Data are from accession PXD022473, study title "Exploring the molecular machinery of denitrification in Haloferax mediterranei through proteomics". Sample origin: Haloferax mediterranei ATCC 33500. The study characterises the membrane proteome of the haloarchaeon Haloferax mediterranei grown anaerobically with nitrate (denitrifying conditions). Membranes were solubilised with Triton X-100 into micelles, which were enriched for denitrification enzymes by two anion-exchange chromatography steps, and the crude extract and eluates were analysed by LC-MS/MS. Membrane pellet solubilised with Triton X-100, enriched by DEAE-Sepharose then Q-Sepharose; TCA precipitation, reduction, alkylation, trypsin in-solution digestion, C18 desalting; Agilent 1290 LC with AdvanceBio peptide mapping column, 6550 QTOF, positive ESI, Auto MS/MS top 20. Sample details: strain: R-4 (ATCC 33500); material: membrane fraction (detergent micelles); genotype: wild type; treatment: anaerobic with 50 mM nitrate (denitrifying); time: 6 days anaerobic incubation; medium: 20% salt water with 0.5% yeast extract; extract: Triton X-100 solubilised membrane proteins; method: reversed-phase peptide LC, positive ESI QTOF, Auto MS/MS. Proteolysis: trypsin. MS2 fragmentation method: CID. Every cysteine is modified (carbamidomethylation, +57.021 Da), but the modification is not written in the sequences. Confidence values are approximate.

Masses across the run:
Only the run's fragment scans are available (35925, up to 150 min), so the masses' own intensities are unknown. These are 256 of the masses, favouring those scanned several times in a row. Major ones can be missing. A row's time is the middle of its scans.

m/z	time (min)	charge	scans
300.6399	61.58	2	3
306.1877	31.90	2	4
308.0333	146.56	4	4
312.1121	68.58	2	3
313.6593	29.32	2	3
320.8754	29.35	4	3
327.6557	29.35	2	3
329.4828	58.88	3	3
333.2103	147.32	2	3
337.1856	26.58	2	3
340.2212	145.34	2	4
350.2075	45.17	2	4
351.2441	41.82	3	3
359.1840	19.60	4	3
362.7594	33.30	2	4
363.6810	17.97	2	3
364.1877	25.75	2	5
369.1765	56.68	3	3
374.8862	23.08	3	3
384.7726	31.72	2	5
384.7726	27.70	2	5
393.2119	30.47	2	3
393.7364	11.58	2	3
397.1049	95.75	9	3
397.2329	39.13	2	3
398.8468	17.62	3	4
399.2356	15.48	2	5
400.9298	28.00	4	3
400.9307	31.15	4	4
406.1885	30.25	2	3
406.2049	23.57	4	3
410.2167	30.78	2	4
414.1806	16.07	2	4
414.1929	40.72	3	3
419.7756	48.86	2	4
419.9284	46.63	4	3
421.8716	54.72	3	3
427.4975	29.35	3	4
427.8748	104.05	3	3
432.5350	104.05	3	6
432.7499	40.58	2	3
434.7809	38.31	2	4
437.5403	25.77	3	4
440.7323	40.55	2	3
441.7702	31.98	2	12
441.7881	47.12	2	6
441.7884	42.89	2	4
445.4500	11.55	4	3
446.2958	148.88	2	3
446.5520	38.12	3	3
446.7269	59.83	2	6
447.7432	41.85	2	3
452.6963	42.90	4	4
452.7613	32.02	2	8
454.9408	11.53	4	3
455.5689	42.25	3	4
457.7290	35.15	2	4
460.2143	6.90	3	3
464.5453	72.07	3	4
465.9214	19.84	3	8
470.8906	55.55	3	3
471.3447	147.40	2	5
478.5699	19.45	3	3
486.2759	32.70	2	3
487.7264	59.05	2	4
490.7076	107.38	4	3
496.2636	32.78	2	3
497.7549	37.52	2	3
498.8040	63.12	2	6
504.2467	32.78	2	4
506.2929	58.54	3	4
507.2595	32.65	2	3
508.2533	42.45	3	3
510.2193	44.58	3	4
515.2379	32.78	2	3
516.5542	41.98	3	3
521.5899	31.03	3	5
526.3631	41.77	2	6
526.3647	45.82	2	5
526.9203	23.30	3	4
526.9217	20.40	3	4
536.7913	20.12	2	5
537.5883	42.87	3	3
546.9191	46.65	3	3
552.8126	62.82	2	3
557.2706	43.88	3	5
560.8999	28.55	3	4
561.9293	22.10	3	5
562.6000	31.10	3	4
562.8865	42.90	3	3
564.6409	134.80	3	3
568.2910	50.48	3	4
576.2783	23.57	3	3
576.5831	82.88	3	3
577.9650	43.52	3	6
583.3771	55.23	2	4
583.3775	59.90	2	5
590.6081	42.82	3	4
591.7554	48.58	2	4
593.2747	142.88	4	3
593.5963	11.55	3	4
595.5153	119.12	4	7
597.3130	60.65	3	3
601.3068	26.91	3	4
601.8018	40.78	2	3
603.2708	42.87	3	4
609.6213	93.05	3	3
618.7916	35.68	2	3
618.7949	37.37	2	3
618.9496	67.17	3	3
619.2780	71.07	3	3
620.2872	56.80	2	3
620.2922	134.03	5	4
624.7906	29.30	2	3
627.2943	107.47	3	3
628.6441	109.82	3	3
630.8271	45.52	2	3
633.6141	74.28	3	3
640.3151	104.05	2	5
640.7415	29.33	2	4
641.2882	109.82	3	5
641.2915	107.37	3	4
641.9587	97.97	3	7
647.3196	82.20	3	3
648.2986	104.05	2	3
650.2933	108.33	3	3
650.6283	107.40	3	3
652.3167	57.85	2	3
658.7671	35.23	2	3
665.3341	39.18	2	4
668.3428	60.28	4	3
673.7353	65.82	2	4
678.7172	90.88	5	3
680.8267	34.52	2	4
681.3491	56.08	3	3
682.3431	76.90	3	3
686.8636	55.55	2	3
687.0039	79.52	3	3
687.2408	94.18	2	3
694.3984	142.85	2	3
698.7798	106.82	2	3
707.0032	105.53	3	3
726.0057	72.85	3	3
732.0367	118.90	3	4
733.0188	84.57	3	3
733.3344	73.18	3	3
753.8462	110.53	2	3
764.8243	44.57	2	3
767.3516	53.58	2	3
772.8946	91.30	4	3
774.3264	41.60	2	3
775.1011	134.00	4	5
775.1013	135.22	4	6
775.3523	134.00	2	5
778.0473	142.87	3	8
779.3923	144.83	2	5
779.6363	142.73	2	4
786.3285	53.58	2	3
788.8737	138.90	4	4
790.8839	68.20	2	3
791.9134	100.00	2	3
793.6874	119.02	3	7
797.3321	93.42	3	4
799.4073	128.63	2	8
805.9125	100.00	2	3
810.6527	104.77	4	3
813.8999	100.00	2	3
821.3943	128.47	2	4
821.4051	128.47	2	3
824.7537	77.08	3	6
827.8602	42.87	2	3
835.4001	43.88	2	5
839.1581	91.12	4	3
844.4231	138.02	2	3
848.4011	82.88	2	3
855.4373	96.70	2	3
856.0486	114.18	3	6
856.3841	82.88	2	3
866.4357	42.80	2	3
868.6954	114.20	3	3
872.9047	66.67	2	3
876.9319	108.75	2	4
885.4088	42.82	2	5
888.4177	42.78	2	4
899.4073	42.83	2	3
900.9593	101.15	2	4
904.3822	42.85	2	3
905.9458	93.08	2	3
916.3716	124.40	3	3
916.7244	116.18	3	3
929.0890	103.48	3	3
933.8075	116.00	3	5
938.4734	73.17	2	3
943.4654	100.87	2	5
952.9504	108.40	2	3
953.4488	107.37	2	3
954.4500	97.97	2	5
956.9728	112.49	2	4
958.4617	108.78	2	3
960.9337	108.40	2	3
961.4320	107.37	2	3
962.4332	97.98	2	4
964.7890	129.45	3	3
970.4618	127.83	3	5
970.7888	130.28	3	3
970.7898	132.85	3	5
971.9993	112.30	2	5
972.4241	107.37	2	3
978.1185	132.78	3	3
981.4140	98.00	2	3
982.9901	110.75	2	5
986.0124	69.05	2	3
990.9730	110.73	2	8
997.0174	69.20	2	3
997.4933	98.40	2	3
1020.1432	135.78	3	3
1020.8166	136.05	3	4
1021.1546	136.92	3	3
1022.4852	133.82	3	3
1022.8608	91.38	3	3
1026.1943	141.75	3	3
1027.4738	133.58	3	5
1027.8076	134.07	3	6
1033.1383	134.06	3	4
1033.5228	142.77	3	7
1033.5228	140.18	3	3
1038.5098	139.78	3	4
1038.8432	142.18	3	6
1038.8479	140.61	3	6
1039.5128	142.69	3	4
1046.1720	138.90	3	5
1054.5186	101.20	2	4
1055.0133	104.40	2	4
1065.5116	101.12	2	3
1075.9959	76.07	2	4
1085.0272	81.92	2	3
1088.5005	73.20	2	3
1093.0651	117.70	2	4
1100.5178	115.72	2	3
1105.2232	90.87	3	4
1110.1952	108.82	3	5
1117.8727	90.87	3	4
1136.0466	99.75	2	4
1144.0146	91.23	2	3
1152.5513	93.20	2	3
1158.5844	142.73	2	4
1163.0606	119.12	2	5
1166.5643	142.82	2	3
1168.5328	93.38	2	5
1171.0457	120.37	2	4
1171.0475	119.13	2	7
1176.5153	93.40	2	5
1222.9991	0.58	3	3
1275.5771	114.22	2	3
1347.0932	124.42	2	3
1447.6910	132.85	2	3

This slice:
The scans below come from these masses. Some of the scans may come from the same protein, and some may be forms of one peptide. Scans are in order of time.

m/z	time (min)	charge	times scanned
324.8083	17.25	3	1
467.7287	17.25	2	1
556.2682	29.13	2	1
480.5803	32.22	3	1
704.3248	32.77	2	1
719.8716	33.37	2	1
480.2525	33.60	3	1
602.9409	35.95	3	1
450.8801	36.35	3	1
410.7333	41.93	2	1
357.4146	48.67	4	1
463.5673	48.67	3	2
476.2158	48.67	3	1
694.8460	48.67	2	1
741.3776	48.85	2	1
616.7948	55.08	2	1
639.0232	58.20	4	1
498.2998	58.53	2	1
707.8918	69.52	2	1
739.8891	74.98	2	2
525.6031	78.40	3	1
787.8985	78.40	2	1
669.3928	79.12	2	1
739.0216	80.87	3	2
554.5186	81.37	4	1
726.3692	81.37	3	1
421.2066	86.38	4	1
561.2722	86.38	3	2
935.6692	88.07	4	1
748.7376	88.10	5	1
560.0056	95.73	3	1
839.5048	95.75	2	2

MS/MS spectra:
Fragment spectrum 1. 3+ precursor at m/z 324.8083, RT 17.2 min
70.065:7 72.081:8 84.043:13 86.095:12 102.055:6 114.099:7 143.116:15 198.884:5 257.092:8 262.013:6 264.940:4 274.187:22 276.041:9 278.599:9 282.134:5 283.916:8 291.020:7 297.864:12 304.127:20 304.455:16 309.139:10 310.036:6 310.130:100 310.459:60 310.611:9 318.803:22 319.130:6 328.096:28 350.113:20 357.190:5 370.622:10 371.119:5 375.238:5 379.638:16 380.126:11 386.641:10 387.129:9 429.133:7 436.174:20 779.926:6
Identified fragments: {"y2 +VR": 274.187, "y6(2+)": 379.638, "y7(2+) +I": 436.174, "precursor-H2O(3+)": 318.803, "precursor-NH3(3+)": 319.130, "V immonium": 72.081, "L/I immonium": 86.095, "E immonium": 102.055}
Putative peptide: TISDEDVR + a potassium ion in place of a proton (+37.956 Da) (site open) 30%

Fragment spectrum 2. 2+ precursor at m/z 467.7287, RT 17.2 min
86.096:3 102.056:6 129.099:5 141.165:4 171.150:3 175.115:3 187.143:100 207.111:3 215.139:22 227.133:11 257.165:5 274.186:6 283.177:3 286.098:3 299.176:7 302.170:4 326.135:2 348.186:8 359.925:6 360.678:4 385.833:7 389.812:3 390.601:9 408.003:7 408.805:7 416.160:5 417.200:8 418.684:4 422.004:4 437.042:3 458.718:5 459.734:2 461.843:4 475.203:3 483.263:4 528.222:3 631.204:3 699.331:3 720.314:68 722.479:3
Identified fragments: {"y2 +VR": 274.186, "y6": 720.314, "b2 +TI": 215.139, "b3 +S": 302.170, "b4 +D": 417.200, "a2": 187.143, "precursor-H2O(2+)": 458.718, "L/I immonium": 86.096, "E immonium": 102.056}
Putative peptide: TISDEDVR 85%

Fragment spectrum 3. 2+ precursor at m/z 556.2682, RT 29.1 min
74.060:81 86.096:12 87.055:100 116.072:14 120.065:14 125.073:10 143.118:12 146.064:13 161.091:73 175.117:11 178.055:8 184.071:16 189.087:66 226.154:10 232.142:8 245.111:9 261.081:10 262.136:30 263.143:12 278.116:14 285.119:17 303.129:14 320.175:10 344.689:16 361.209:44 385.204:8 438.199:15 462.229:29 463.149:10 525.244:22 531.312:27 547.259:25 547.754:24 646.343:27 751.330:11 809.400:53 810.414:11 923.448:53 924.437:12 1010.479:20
Identified fragments: {"y2 +DK": 262.136, "y3 +V": 361.209, "y5 +GI": 531.312, "y6 +D": 646.343, "y7 +Y": 809.400, "y8 +N": 923.448, "y8(2+)": 462.229, "y9 +S": 1010.479, "b2 +TS": 189.087, "b3 +N": 303.129, "b7": 751.330, "y2-NH3": 245.111, "b3-H2O": 285.119, "a1": 74.060, "a2": 161.091, "precursor-H2O(2+)": 547.259, "precursor-NH3(2+)": 547.754, "internal NY": 278.116, "L/I immonium": 86.096, "N immonium": 87.055}
Putative peptide: TSNYDGIVDK 99%

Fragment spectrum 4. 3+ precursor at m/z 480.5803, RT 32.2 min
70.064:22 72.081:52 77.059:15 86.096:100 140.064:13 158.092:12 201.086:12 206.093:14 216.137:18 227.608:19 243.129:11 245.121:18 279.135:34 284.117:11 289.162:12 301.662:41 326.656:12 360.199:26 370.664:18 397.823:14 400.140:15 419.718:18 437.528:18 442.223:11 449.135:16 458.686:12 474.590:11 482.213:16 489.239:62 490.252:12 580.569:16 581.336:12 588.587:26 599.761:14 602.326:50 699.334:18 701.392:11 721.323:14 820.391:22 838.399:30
Identified fragments: {"y2 +NR": 289.162, "y3 +A": 360.199, "y4 +E": 489.239, "y4(2+)": 245.121, "y5 +L": 602.326, "y5(2+)": 301.662, "y6 +V": 701.392, "b7(2+)": 326.656, "b9 +SV": 838.399, "y1-NH3": 158.092, "b8-H2O": 721.323, "b9-H2O": 820.391, "internal EA": 201.086, "V immonium": 72.081, "L/I immonium": 86.096}
Putative peptide: ASGHLAN[Deamidated]SVLEANR 80%

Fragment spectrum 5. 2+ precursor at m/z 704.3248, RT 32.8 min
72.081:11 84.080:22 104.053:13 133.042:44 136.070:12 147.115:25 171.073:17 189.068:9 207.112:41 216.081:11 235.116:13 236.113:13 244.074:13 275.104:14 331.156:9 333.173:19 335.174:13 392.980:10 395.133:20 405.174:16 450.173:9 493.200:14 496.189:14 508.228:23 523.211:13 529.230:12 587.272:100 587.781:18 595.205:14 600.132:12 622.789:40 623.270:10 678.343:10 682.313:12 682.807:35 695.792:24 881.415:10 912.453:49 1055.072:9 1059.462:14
Identified fragments: {"y1 +K": 147.115, "y3 +GM": 335.174, "y6 +ETL": 678.343, "y8 +PH": 912.453, "y10(2+) +CT": 587.272, "y11(2+) +A": 622.789, "b3 +YAC": 395.133, "b4 +T": 496.189, "a2": 207.112, "internal GM": 189.068, "internal PH": 235.116, "K-NH3 immonium": 84.080, "M immonium": 104.053, "C(cam) immonium": 133.042}
Putative peptide: YACTPHETLGMK 99%

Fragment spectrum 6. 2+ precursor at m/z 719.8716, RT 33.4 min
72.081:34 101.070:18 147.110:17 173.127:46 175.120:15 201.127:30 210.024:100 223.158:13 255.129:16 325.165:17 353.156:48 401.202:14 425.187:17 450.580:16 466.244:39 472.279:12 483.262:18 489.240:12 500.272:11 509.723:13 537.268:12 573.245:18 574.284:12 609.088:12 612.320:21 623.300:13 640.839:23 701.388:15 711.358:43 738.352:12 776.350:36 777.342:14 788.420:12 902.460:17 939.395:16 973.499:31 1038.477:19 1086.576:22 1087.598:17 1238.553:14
Identified fragments: {"y1 +R": 175.120, "y4 +EAN": 489.240, "y6 +VL": 701.388, "y7 +S": 788.420, "y8 +N": 902.460, "y9 +A": 973.499, "y10 +L": 1086.576, "y11(2+) +H": 612.320, "y12(2+) +G": 640.839, "b4": 353.156, "b5 +L": 466.244, "b6 +A": 537.268, "b8 +NS": 738.352, "precursor-NH3(2+)": 711.358, "V immonium": 72.081}
Putative peptide: ASGHLANSVLEANR 99%

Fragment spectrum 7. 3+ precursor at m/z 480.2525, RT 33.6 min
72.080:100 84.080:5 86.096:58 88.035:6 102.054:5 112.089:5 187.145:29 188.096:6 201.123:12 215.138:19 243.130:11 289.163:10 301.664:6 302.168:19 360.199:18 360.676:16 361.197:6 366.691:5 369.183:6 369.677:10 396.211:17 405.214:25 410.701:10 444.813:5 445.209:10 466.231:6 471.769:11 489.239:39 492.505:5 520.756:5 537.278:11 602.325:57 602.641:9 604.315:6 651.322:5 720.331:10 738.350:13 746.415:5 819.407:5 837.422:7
The same neutral mass as scan 6, at another charge and at about the same time. Shared peaks include that scan's b6, b8 and y4.
Identified fragments: {"y2 +NR": 289.163, "y3 +A": 360.199, "y4 +E": 489.239, "y5 +L": 602.325, "y5(2+)": 301.664, "b6": 537.278, "b7 +N": 651.322, "b8 +S": 738.350, "b8(2+)": 369.677, "b9 +V": 837.422, "b8-H2O": 720.331, "b8-H2O(2+)": 360.676, "b9-H2O": 819.407, "b9-NH3(2+)": 410.701, "V immonium": 72.080, "L/I immonium": 86.096, "E immonium": 102.054}
Putative peptide: ASGHLANSVLEANR 99%

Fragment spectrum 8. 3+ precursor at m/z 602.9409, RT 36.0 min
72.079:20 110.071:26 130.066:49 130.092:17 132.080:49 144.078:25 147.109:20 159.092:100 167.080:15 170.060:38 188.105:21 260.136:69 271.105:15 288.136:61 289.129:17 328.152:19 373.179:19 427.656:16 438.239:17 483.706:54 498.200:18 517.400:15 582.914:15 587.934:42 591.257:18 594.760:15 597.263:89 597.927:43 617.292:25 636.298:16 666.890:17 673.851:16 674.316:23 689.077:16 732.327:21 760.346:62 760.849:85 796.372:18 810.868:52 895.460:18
Identified fragments: {"y4": 438.239, "y8": 796.372, "y9 +V": 895.460, "y12(2+) +SHN": 617.292, "y14(2+) +GG": 674.316, "y16(2+) +GN[Deamidated]": 760.346, "y17(2+) +T": 810.868, "b2 +WT": 288.136, "y6-H2O": 636.298, "a2": 260.136, "precursor-NH3(3+)": 597.263, "V immonium": 72.079, "H immonium": 110.071, "W immonium": 159.092, "y16(2+)+i": 760.849}
Putative peptide: WTGN[Deamidated]GGSHNVAATDGSFK 85%

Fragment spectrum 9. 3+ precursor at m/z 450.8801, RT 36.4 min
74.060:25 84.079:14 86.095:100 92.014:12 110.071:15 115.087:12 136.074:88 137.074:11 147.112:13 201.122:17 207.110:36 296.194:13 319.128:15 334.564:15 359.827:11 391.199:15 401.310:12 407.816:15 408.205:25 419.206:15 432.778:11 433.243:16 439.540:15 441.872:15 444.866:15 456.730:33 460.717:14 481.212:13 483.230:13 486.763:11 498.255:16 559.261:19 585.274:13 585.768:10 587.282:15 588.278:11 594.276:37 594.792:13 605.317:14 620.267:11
Identified fragments: none made
Putative peptide: unassigned

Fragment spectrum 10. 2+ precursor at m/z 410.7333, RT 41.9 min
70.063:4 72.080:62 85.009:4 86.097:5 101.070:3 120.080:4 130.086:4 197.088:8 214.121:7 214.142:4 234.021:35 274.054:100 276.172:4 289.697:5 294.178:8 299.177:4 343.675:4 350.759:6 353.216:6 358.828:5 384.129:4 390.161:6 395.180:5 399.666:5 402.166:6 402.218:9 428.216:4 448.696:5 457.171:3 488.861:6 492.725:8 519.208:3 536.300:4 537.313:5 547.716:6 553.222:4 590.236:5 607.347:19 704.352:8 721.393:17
Identified fragments: {"y2 +FK": 294.178, "y4 +LE": 536.300, "y5 +A": 607.347, "y6 +N": 721.393, "b2 +VN": 214.121, "y1-NH3": 130.086, "y2-H2O": 276.172, "y6-NH3": 704.352, "precursor-NH3(2+)": 402.218, "internal NALE": 428.216, "V immonium": 72.080, "L/I immonium": 86.097, "F immonium": 120.080}
Putative peptide: VNALEFK 95%

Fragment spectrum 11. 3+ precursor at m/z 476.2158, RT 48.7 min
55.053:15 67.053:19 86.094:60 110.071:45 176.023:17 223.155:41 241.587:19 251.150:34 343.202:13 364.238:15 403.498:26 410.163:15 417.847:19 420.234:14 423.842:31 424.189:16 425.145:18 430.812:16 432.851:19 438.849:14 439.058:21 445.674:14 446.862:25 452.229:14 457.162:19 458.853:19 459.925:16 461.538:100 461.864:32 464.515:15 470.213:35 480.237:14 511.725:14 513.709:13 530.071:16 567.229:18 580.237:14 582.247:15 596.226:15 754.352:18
Identified fragments: none made
Putative peptide: unassigned

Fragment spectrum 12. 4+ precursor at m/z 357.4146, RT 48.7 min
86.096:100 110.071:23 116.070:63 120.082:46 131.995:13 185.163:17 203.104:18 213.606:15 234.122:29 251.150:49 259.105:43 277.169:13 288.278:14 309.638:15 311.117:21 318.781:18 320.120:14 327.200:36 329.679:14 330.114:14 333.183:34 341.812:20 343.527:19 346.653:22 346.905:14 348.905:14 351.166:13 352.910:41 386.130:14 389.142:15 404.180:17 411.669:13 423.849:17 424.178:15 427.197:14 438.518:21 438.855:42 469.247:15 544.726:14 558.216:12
Identified fragments: none made
Putative peptide: not identified

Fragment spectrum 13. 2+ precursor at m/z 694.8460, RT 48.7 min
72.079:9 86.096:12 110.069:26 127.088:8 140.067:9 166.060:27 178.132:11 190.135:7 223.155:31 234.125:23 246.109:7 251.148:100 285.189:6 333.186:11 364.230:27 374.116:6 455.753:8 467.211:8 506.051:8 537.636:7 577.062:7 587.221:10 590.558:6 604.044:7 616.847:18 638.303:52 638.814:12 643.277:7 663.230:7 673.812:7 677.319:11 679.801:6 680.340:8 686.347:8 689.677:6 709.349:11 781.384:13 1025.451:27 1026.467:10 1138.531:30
Identified fragments: {"y3 +GTR": 333.186, "y6 +FAE": 680.340, "y7 +T": 781.384, "y9 +DE": 1025.451, "y10 +L": 1138.531, "y11(2+) +H": 638.303, "b2 +LH": 251.148, "b3 +L": 364.230, "b6 +DET": 709.349, "a2": 223.155, "L/I immonium": 86.096, "H immonium": 110.069}
Putative peptide: LHLDETFAEGTR 99%

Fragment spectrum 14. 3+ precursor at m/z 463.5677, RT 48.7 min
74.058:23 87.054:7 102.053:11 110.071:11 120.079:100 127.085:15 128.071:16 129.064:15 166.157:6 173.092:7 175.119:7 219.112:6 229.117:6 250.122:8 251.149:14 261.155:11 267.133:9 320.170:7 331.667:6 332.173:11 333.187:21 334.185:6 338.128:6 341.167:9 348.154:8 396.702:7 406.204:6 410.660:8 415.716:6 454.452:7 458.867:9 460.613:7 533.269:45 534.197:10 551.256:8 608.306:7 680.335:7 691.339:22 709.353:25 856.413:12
Same neutral mass as scan 13, in a different charge state and at about the same time. Recurring here: that scan's b2, b6, y3 and y6.
Identified fragments: {"y1 +R": 175.119, "y3 +GT": 333.187, "y5 +AE": 533.269, "y5(2+)": 267.133, "y6 +F": 680.335, "b2 +LH": 251.149, "b5 +LDE": 608.306, "b6 +T": 709.353, "b7 +F": 856.413, "y6-H2O(2+)": 331.667, "b6-H2O": 691.339, "internal FA": 219.112, "internal LD": 229.117, "internal FAE": 348.154, "H immonium": 110.071, "F immonium": 120.079}
Putative peptide: LHLDETFAEGTR 99%

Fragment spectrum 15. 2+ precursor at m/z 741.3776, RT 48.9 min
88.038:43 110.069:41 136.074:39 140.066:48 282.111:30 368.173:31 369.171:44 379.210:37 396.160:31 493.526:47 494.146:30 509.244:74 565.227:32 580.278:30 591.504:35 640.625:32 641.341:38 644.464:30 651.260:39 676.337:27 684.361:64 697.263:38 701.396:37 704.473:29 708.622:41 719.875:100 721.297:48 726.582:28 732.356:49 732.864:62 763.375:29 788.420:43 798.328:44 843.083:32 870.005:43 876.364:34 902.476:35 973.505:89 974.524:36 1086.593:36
Identified fragments: {"y6": 701.396, "y7 +S": 788.420, "y8 +N": 902.476, "y9 +A": 973.505, "y10 +L": 1086.593, "y13(2+) +SGH": 684.361, "b4": 396.160, "b5 +L": 509.244, "b6 +A": 580.278, "precursor-NH3(2+)": 732.864, "internal GHLA": 379.210, "H immonium": 110.069}
Putative peptide: [Carbamyl]-ASGHLANSVLEANR 35%

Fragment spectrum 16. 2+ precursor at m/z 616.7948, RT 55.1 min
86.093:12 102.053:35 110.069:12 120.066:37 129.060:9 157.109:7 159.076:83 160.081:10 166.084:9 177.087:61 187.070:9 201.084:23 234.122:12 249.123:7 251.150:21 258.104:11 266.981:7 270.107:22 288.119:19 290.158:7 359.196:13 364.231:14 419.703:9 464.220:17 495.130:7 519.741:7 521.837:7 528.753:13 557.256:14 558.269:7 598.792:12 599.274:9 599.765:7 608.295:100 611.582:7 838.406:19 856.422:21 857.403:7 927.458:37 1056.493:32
Compared with scan 13, this peptide measures about 156.10 Da lighter. Shared peaks include that scan's b2 and b3. Shifted by that mass: scan 13's y3 to 177.087 (y2 here).
Identified fragments: {"y1 +T": 120.066, "y2 +G": 177.087, "b2 +LH": 251.150, "b3 +L": 364.231, "b5 +DE": 608.295, "b7 +TF": 856.422, "b8 +A": 927.458, "b9 +E": 1056.493, "b9(2+)": 528.753, "b10(2+) +G": 557.256, "y1-H2O": 102.053, "y2-H2O": 159.076, "y3-H2O": 288.119, "b7-H2O": 838.406, "b7-H2O(2+)": 419.703, "b9-H2O(2+)": 519.741, "internal EG": 187.070, "internal TF": 249.123, "L/I immonium": 86.093, "H immonium": 110.069, "y2-H2O+i": 160.081}
Putative peptide: LHLDETFAEGT 99%

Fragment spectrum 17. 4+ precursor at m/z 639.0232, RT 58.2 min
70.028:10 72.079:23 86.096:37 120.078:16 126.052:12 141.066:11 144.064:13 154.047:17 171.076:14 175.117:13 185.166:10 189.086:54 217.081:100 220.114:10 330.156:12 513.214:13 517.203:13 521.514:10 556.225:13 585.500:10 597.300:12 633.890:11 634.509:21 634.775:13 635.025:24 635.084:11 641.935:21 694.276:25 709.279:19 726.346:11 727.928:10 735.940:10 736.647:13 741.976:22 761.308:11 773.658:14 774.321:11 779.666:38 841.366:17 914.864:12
Identified fragments: {"y1 +R": 175.117, "y5": 597.300, "y6 +E": 726.346, "y7 +D": 841.366, "y19(3+)": 741.976, "y20(3+) +L": 779.666, "b2 +SE": 217.081, "b10-H2O(2+)": 517.203, "b14-H2O(2+)": 774.321, "a2": 189.086, "precursor-H2O(4+)": 634.509, "precursor-NH3(4+)": 634.775, "V immonium": 72.079, "L/I immonium": 86.096, "F immonium": 120.078, "precursor-NH3(4+)+i": 635.025}
Putative peptide: SELVSDSGHTFEHTFDETGTYR plus a potassium ion in place of a proton (+37.956 Da), site not determined 40%

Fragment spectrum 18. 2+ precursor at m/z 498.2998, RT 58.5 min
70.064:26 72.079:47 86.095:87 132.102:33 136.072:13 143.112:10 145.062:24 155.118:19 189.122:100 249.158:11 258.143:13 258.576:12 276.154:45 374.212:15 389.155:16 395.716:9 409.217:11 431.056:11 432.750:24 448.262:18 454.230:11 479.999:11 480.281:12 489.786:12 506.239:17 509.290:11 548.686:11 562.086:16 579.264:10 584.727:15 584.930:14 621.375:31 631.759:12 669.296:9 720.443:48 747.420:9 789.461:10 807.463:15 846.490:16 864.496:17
Identified fragments: {"y1 +L": 132.102, "y2 +G": 189.122, "y3 +S": 276.154, "b6": 621.375, "b7 +V": 720.443, "b8 +S": 807.463, "b9 +G": 864.496, "b9(2+)": 432.750, "y3-H2O": 258.143, "b8-H2O": 789.461, "b9-H2O": 846.490, "precursor-NH3(2+)": 489.786, "internal SG": 145.062, "internal HGTL": 409.217, "V immonium": 72.079, "L/I immonium": 86.095}
Putative peptide: IVHGTLVSGL 60%

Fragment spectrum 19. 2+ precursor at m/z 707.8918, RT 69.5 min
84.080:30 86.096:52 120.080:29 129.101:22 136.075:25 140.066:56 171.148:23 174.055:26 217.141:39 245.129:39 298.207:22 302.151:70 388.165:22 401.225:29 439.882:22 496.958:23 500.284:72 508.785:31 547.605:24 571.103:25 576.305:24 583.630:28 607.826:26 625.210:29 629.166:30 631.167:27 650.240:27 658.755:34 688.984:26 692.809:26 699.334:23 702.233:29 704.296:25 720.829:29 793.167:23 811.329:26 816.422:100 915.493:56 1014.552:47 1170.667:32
Identified fragments: {"y7": 816.422, "y8 +V": 915.493, "y9 +V": 1014.552, "y11 +GV": 1170.667, "b2 +IM": 245.129, "b3 +G": 302.151, "b4 +V": 401.225, "b5 +V": 500.284, "a2": 217.141, "L/I immonium": 86.096}
Putative peptide: IMGVVVPQIESSR 80%

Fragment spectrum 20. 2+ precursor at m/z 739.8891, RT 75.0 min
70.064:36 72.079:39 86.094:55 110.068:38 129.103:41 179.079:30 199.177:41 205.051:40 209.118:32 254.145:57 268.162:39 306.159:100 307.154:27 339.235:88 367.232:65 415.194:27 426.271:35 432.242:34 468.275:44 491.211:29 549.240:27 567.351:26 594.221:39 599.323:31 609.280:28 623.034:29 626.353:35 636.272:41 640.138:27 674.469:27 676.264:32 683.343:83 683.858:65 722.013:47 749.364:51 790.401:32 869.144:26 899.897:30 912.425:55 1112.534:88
Identified fragments: {"y2 +MR": 306.159, "y4 +QD": 549.240, "y5 +S": 636.272, "y6 +L": 749.364, "y7 +Y": 912.425, "y9 +TV": 1112.534, "y12(2+) +PGV": 683.343, "b3 +LPG": 268.162, "b4 +V": 367.232, "b5 +T": 468.275, "b6 +V": 567.351, "a4": 339.235, "P immonium": 70.064, "V immonium": 72.079, "L/I immonium": 86.094}
Putative peptide: LPGVTVYLSQDMR 99%

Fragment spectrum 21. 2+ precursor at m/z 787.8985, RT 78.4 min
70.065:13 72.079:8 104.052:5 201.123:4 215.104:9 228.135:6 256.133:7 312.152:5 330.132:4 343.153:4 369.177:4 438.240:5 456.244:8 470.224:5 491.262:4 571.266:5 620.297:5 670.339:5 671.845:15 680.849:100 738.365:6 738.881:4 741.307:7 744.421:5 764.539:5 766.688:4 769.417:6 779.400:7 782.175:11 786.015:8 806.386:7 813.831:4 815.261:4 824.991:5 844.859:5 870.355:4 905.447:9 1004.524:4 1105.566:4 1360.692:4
Identified fragments: {"y4": 491.262, "y5 +E": 620.297, "y6 +W": 806.386, "y7 +V": 905.447, "y8 +V": 1004.524, "y9 +T": 1105.566, "y12 +PGT": 1360.692, "y12(2+)": 680.849, "y13(2+) +D": 738.365, "b2 +VD": 215.104, "b3 +P": 312.152, "b4 +G": 369.177, "b5 +T": 470.224, "b6 +T": 571.266, "b7 +V": 670.339, "b8 +V": 769.417, "y12-H2O(2+)": 671.845, "internal TV": 201.123, "internal PGTTV": 456.244, "P immonium": 70.065, "V immonium": 72.079}
Putative peptide: VDPGTTVVWEWTGK 99%

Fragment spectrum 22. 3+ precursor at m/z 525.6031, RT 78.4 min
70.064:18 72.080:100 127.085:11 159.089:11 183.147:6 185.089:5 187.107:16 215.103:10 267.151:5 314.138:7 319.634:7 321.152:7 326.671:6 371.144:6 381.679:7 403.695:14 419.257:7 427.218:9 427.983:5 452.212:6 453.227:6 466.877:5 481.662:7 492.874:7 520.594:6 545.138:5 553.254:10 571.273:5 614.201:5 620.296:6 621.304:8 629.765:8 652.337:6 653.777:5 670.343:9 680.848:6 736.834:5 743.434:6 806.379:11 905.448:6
The same neutral mass as scan 21, in a different charge state and at about the same time. Recurring here: that scan's b2, b6, b7, y5, y6, y7 and y12(2+).
Identified fragments: {"y5": 620.296, "y6 +W": 806.379, "y6(2+)": 403.695, "y7 +V": 905.448, "y7(2+)": 453.227, "y12(2+)": 680.848, "b2 +VD": 215.103, "b6": 571.273, "b7 +V": 670.343, "b5-H2O": 452.212, "b6-H2O": 553.254, "b7-H2O": 652.337, "a2": 187.107, "P immonium": 70.064, "V immonium": 72.080, "W immonium": 159.089}
Putative peptide: VDPGTTVVWEWTGK 90%

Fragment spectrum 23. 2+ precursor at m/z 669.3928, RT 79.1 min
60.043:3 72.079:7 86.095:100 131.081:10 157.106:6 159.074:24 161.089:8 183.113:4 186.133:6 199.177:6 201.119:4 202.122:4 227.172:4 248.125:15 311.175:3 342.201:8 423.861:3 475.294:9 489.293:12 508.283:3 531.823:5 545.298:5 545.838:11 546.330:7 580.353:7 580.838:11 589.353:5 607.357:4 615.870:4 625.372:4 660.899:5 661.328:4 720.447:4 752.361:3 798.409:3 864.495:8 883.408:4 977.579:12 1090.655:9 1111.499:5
Identified fragments: {"y3 +SAA": 248.125, "b5": 508.283, "b7 +LV": 720.447, "b9 +SG": 864.495, "b10 +L": 977.579, "b10(2+)": 489.293, "b11 +I": 1090.655, "b11(2+)": 545.838, "b12(2+) +S": 589.353, "b12-H2O(2+)": 580.353, "b13-H2O(2+)": 615.870, "V immonium": 72.079, "L/I immonium": 86.095}
Putative peptide: IVHGTLVSGLISAA 75%

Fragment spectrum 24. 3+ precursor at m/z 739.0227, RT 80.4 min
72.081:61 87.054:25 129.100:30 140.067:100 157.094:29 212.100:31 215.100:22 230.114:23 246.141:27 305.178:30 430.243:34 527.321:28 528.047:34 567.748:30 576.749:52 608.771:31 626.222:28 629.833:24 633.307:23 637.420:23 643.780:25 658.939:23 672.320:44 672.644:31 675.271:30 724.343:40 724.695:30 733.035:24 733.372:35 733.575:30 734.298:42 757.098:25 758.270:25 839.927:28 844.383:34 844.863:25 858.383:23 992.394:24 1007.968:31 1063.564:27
Identified fragments: {"y5": 527.321, "y11": 1063.564, "y12(2+) +D[Cation:Ca]": 608.771, "y17(2+)": 844.383, "y20(2+) +VEV": 1007.968, "V immonium": 72.081, "N immonium": 87.054}
Putative peptide: VTVEVGTQANDGAFGFGPAAIR with a calcium ion in place of two protons (+37.947 Da) (unlocalised) 35%

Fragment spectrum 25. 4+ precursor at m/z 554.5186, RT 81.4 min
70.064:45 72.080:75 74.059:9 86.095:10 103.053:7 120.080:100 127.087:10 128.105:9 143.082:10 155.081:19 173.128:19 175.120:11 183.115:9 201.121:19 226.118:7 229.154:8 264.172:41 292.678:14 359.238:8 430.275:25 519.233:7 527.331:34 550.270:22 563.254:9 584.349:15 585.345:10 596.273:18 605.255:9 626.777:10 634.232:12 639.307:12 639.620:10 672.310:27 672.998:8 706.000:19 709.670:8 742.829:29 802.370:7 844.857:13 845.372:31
Identified fragments: {"y1 +R": 175.120, "y3 +AI": 359.238, "y4 +A": 430.275, "y5 +P": 527.331, "y5(2+)": 264.172, "y6 +G": 584.349, "y6(2+)": 292.678, "b2 +VT": 201.121, "b2-H2O": 183.115, "a2": 173.128, "precursor-NH3(4+)": 550.270, "internal GP-CO": 127.087, "internal AA": 143.082, "internal GP": 155.081, "internal GPA": 226.118, "P immonium": 70.064, "V immonium": 72.080, "T immonium": 74.059, "L/I immonium": 86.095, "F immonium": 120.080}
Putative peptide: VTVEVGTQANDGAFGFGPAAIR plus a calcium ion in place of two protons (+37.947 Da), site not determined 40%

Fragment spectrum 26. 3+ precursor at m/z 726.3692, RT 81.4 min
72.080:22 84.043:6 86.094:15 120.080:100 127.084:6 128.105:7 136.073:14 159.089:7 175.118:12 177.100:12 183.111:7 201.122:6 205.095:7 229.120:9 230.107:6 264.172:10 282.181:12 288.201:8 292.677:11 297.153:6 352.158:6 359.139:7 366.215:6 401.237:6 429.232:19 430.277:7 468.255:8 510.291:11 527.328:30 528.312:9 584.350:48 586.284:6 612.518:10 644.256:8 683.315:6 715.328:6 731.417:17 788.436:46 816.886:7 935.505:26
Identified fragments: {"y1 +R": 175.118, "y2 +I": 288.201, "y4 +AA": 430.277, "y5 +P": 527.328, "y5(2+)": 264.172, "y6 +G": 584.350, "y6(2+)": 292.677, "y7 +F": 731.417, "y7(2+)": 366.215, "y8 +G": 788.436, "y9 +F": 935.505, "y9(2+)": 468.255, "b2 +VT": 201.122, "b4 +VE": 429.232, "b5 +V": 528.312, "y17-NH3(2+)": 816.886, "b2-H2O": 183.111, "b3-H2O": 282.181, "b5-H2O": 510.291, "a4": 401.237, "internal FG-CO": 177.100, "internal FG": 205.095, "internal GPAA": 297.153, "V immonium": 72.080, "E-H2O immonium": 84.043, "L/I immonium": 86.094, "F immonium": 120.080}
Putative peptide: VTVEVGTQANDGAFGFGPAAIR 99%

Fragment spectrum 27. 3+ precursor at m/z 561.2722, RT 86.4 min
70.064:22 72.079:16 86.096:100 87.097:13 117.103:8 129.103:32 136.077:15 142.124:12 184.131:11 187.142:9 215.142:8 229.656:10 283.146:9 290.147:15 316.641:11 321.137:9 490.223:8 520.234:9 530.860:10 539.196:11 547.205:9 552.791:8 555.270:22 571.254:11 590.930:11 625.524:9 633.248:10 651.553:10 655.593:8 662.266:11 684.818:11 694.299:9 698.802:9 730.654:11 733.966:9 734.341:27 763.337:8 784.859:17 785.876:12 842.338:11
Identified fragments: none made
Putative peptide: not identified

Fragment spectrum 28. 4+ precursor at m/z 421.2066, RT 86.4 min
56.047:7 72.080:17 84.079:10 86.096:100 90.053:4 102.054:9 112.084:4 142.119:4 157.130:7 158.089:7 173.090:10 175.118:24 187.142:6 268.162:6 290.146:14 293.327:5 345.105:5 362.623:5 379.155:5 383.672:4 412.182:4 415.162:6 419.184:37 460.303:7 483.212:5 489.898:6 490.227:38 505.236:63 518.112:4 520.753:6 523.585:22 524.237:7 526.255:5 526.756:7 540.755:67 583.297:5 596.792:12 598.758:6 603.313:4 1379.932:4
Identified fragments: {"y1 +R": 175.118, "y2 +D": 290.146, "y3 +E": 419.184, "y4 +A": 490.227, "y5 +L": 603.313, "b3-H2O": 268.162, "a2": 187.142, "V immonium": 72.080, "L/I immonium": 86.096, "E immonium": 102.054}
Putative peptide: LTAEVEVVEALAEDR with a calcium ion in place of two protons (+37.947 Da); the site is not settled 40%

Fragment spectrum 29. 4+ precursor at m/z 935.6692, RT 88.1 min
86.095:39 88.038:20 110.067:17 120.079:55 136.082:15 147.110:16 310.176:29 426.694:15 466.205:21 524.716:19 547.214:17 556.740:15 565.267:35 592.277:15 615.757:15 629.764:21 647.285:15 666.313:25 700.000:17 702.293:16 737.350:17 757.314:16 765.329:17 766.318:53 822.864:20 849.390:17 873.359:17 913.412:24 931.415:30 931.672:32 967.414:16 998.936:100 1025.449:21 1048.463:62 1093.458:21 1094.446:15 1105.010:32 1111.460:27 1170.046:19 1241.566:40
Identified fragments: {"y2 +YK": 310.176, "y17(3+)": 647.285, "y18(2+) +G": 998.936, "y19(2+) +V": 1048.463, "y20(2+) +L": 1105.010, "y23(2+) +GSE": 1241.566, "y29(3+)": 1025.449, "b5": 466.205, "b6 +V": 565.267, "b7 +T": 666.313, "b8 +A": 737.350, "b9(2+) +D": 426.694, "b10 +D": 967.414, "b12 +GS": 1111.460, "b13(2+) +F": 629.764, "b16(2+) +GSE": 766.318, "b17(2+) +L": 822.864, "b12-H2O": 1093.458, "b16-H2O(2+)": 757.314, "precursor-NH3(4+)": 931.415, "L/I immonium": 86.095, "D immonium": 88.038, "F immonium": 120.079, "precursor-NH3(4+)+i": 931.672}
Putative peptide: GGVHDVTADDGSFGSELVGDAGHTFEHTFDSEGVYK 90%

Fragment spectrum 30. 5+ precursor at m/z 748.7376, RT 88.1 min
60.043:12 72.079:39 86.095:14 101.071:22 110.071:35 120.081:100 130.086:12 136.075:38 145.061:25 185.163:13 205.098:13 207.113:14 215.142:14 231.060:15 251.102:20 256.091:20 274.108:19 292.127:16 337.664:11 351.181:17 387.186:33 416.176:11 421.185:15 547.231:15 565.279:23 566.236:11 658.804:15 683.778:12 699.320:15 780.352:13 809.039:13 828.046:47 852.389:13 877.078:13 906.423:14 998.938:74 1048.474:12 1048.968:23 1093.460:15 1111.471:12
The same neutral mass as scan 29, in a different charge state and at about the same time. Recurring here: that scan's b6, b12, y18(2+) and y19(2+).
Identified fragments: {"y13(2+)": 780.352, "y18(2+)": 998.938, "y19(2+) +V": 1048.474, "y19(3+)": 699.320, "y22(3+) +SEL": 809.039, "y23(3+) +G": 828.046, "y24(3+) +F": 877.078, "b4": 351.181, "b6 +DV": 565.279, "b9 +TAD": 852.389, "b12 +DGS": 1111.471, "y1-NH3": 130.086, "b12-H2O": 1093.460, "b12-H2O(2+)": 547.231, "internal GS": 145.061, "internal FG": 205.098, "internal DVTA": 387.186, "V immonium": 72.079, "L/I immonium": 86.095, "H immonium": 110.071, "F immonium": 120.081, "Y immonium": 136.075, "y19(2+)+i": 1048.968}
Putative peptide: GGVHDVTADDGSFGSELVGDAGHTFEHTFDSEGVYK 90%

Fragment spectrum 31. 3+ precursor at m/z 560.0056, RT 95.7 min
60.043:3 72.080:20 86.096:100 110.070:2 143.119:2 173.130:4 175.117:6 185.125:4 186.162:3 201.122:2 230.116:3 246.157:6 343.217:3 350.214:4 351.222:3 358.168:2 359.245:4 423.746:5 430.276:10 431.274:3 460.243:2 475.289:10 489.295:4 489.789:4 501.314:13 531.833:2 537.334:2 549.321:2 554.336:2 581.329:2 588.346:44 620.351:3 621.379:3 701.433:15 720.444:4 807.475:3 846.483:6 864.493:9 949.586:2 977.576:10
Identified fragments: {"y1 +R": 175.117, "y2 +A": 246.157, "y3 +L": 359.245, "y4 +A": 430.276, "y5 +A": 501.314, "y6 +S": 588.346, "y7 +I": 701.433, "y7(2+)": 351.222, "b3 +IVH": 350.214, "b6 +GTL": 621.379, "b7 +V": 720.444, "b8 +S": 807.475, "b9 +G": 864.493, "b10 +L": 977.576, "b10(2+)": 489.295, "b9-H2O": 846.483, "b9-H2O(2+)": 423.746, "a10": 949.586, "precursor-NH3(3+)": 554.336, "internal IS-CO": 173.130, "internal IS": 201.122, "internal SAA": 230.116, "V immonium": 72.080, "L/I immonium": 86.096, "H immonium": 110.070}
Putative peptide: IVHGTLVSGLISAALAR 99%

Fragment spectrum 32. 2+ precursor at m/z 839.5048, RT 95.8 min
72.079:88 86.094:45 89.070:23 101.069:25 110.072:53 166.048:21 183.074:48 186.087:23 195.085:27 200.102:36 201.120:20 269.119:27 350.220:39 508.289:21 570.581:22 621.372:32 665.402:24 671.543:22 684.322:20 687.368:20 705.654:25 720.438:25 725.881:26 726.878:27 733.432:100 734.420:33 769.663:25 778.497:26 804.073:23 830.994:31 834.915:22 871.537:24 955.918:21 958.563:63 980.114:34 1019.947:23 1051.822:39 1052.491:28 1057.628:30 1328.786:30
Same neutral mass as scan 31, at another charge and at about the same time. The peaks in common include that scan's b3, b6 and b7.
Identified fragments: {"y9": 871.537, "y10 +S": 958.563, "y11 +V": 1057.628, "y14 +GTL": 1328.786, "y15(2+) +H": 733.432, "b3 +IVH": 350.220, "b5 +GT": 508.289, "b6 +L": 621.372, "b7 +V": 720.438, "precursor-NH3(2+)": 830.994, "V immonium": 72.079, "L/I immonium": 86.094, "H immonium": 110.072}
Putative peptide: IVHGTLVSGLISAALAR 90%

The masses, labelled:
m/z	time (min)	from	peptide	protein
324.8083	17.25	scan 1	TISDEDVR + a potassium ion in place of a proton (+37.956 Da) (site open) (only a guess)	maoC, if the peptide is right
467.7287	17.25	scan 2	TISDEDVR	maoC
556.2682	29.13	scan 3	TSNYDGIVDK	hcp5
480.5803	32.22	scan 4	ASGHLAN[Deamidated]SVLEANR (uncertain)	maoC, if the peptide is right
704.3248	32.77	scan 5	YACTPHETLGMK	hcp5
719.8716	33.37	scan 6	ASGHLANSVLEANR	maoC
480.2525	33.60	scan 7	ASGHLANSVLEANR	maoC
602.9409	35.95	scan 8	WTGN[Deamidated]GGSHNVAATDGSFK	hcp5
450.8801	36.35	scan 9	no label	-
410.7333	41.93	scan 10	VNALEFK	atpD
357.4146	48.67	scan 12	no label	-
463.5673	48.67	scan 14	LHLDETFAEGTR	maoC
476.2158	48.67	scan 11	no label	-
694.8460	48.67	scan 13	LHLDETFAEGTR	maoC
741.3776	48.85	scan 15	[Carbamyl]-ASGHLANSVLEANR (only a guess)	maoC, if the peptide is right
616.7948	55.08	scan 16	LHLDETFAEGT	maoC
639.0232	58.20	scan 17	SELVSDSGHTFEHTFDETGTYR and a potassium ion in place of a proton (+37.956 Da), position not fixed by the fragments (only a guess)	hcp5, if the peptide is right
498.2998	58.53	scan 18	IVHGTLVSGL (uncertain)	maoC, if the peptide is right
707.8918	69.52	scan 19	IMGVVVPQIESSR (uncertain)	atpD, if the peptide is right
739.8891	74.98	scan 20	LPGVTVYLSQDMR	maoC
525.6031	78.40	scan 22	VDPGTTVVWEWTGK	hcp5
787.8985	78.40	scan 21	VDPGTTVVWEWTGK	hcp5
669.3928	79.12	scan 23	IVHGTLVSGLISAA (uncertain)	maoC, if the peptide is right
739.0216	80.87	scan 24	VTVEVGTQANDGAFGFGPAAIR + a calcium ion in place of two protons (+37.947 Da) (site open) (only a guess)	hcp5, if the peptide is right
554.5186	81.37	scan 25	VTVEVGTQANDGAFGFGPAAIR with a calcium ion in place of two protons (+37.947 Da); the site is not settled (only a guess)	hcp5, if the peptide is right
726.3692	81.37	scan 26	VTVEVGTQANDGAFGFGPAAIR	hcp5
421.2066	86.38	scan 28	LTAEVEVVEALAEDR, carrying a calcium ion in place of two protons (+37.947 Da) at an undetermined site (only a guess)	maoC, if the peptide is right
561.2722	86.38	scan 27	no label	-
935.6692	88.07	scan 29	GGVHDVTADDGSFGSELVGDAGHTFEHTFDSEGVYK	hcp5
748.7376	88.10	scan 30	GGVHDVTADDGSFGSELVGDAGHTFEHTFDSEGVYK	hcp5
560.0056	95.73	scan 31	IVHGTLVSGLISAALAR	maoC
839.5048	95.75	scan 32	IVHGTLVSGLISAALAR	maoC

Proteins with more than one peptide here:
- Scans 2, 6, 7, 13, 14, 16, 20, 31 and 32: 6 peptides of Enoyl-CoA hydratase (maoC, I3R9Z0). These scans cover residues 29-42, 98-105, 117-128 and 133-162 of its 219 residues. Scans 1, 4, 15, 18, 23 and 28 may belong here too.
- Scans 3, 5, 8, 21, 22, 26, 29 and 30: 6 peptides of Halocyanin (hcp5, I3R6L9). These scans cover residues 53-62, 90-139, 214-235, 246-263 and 286-297 of its 366 residues. Scans 17, 24 and 25 may belong here too.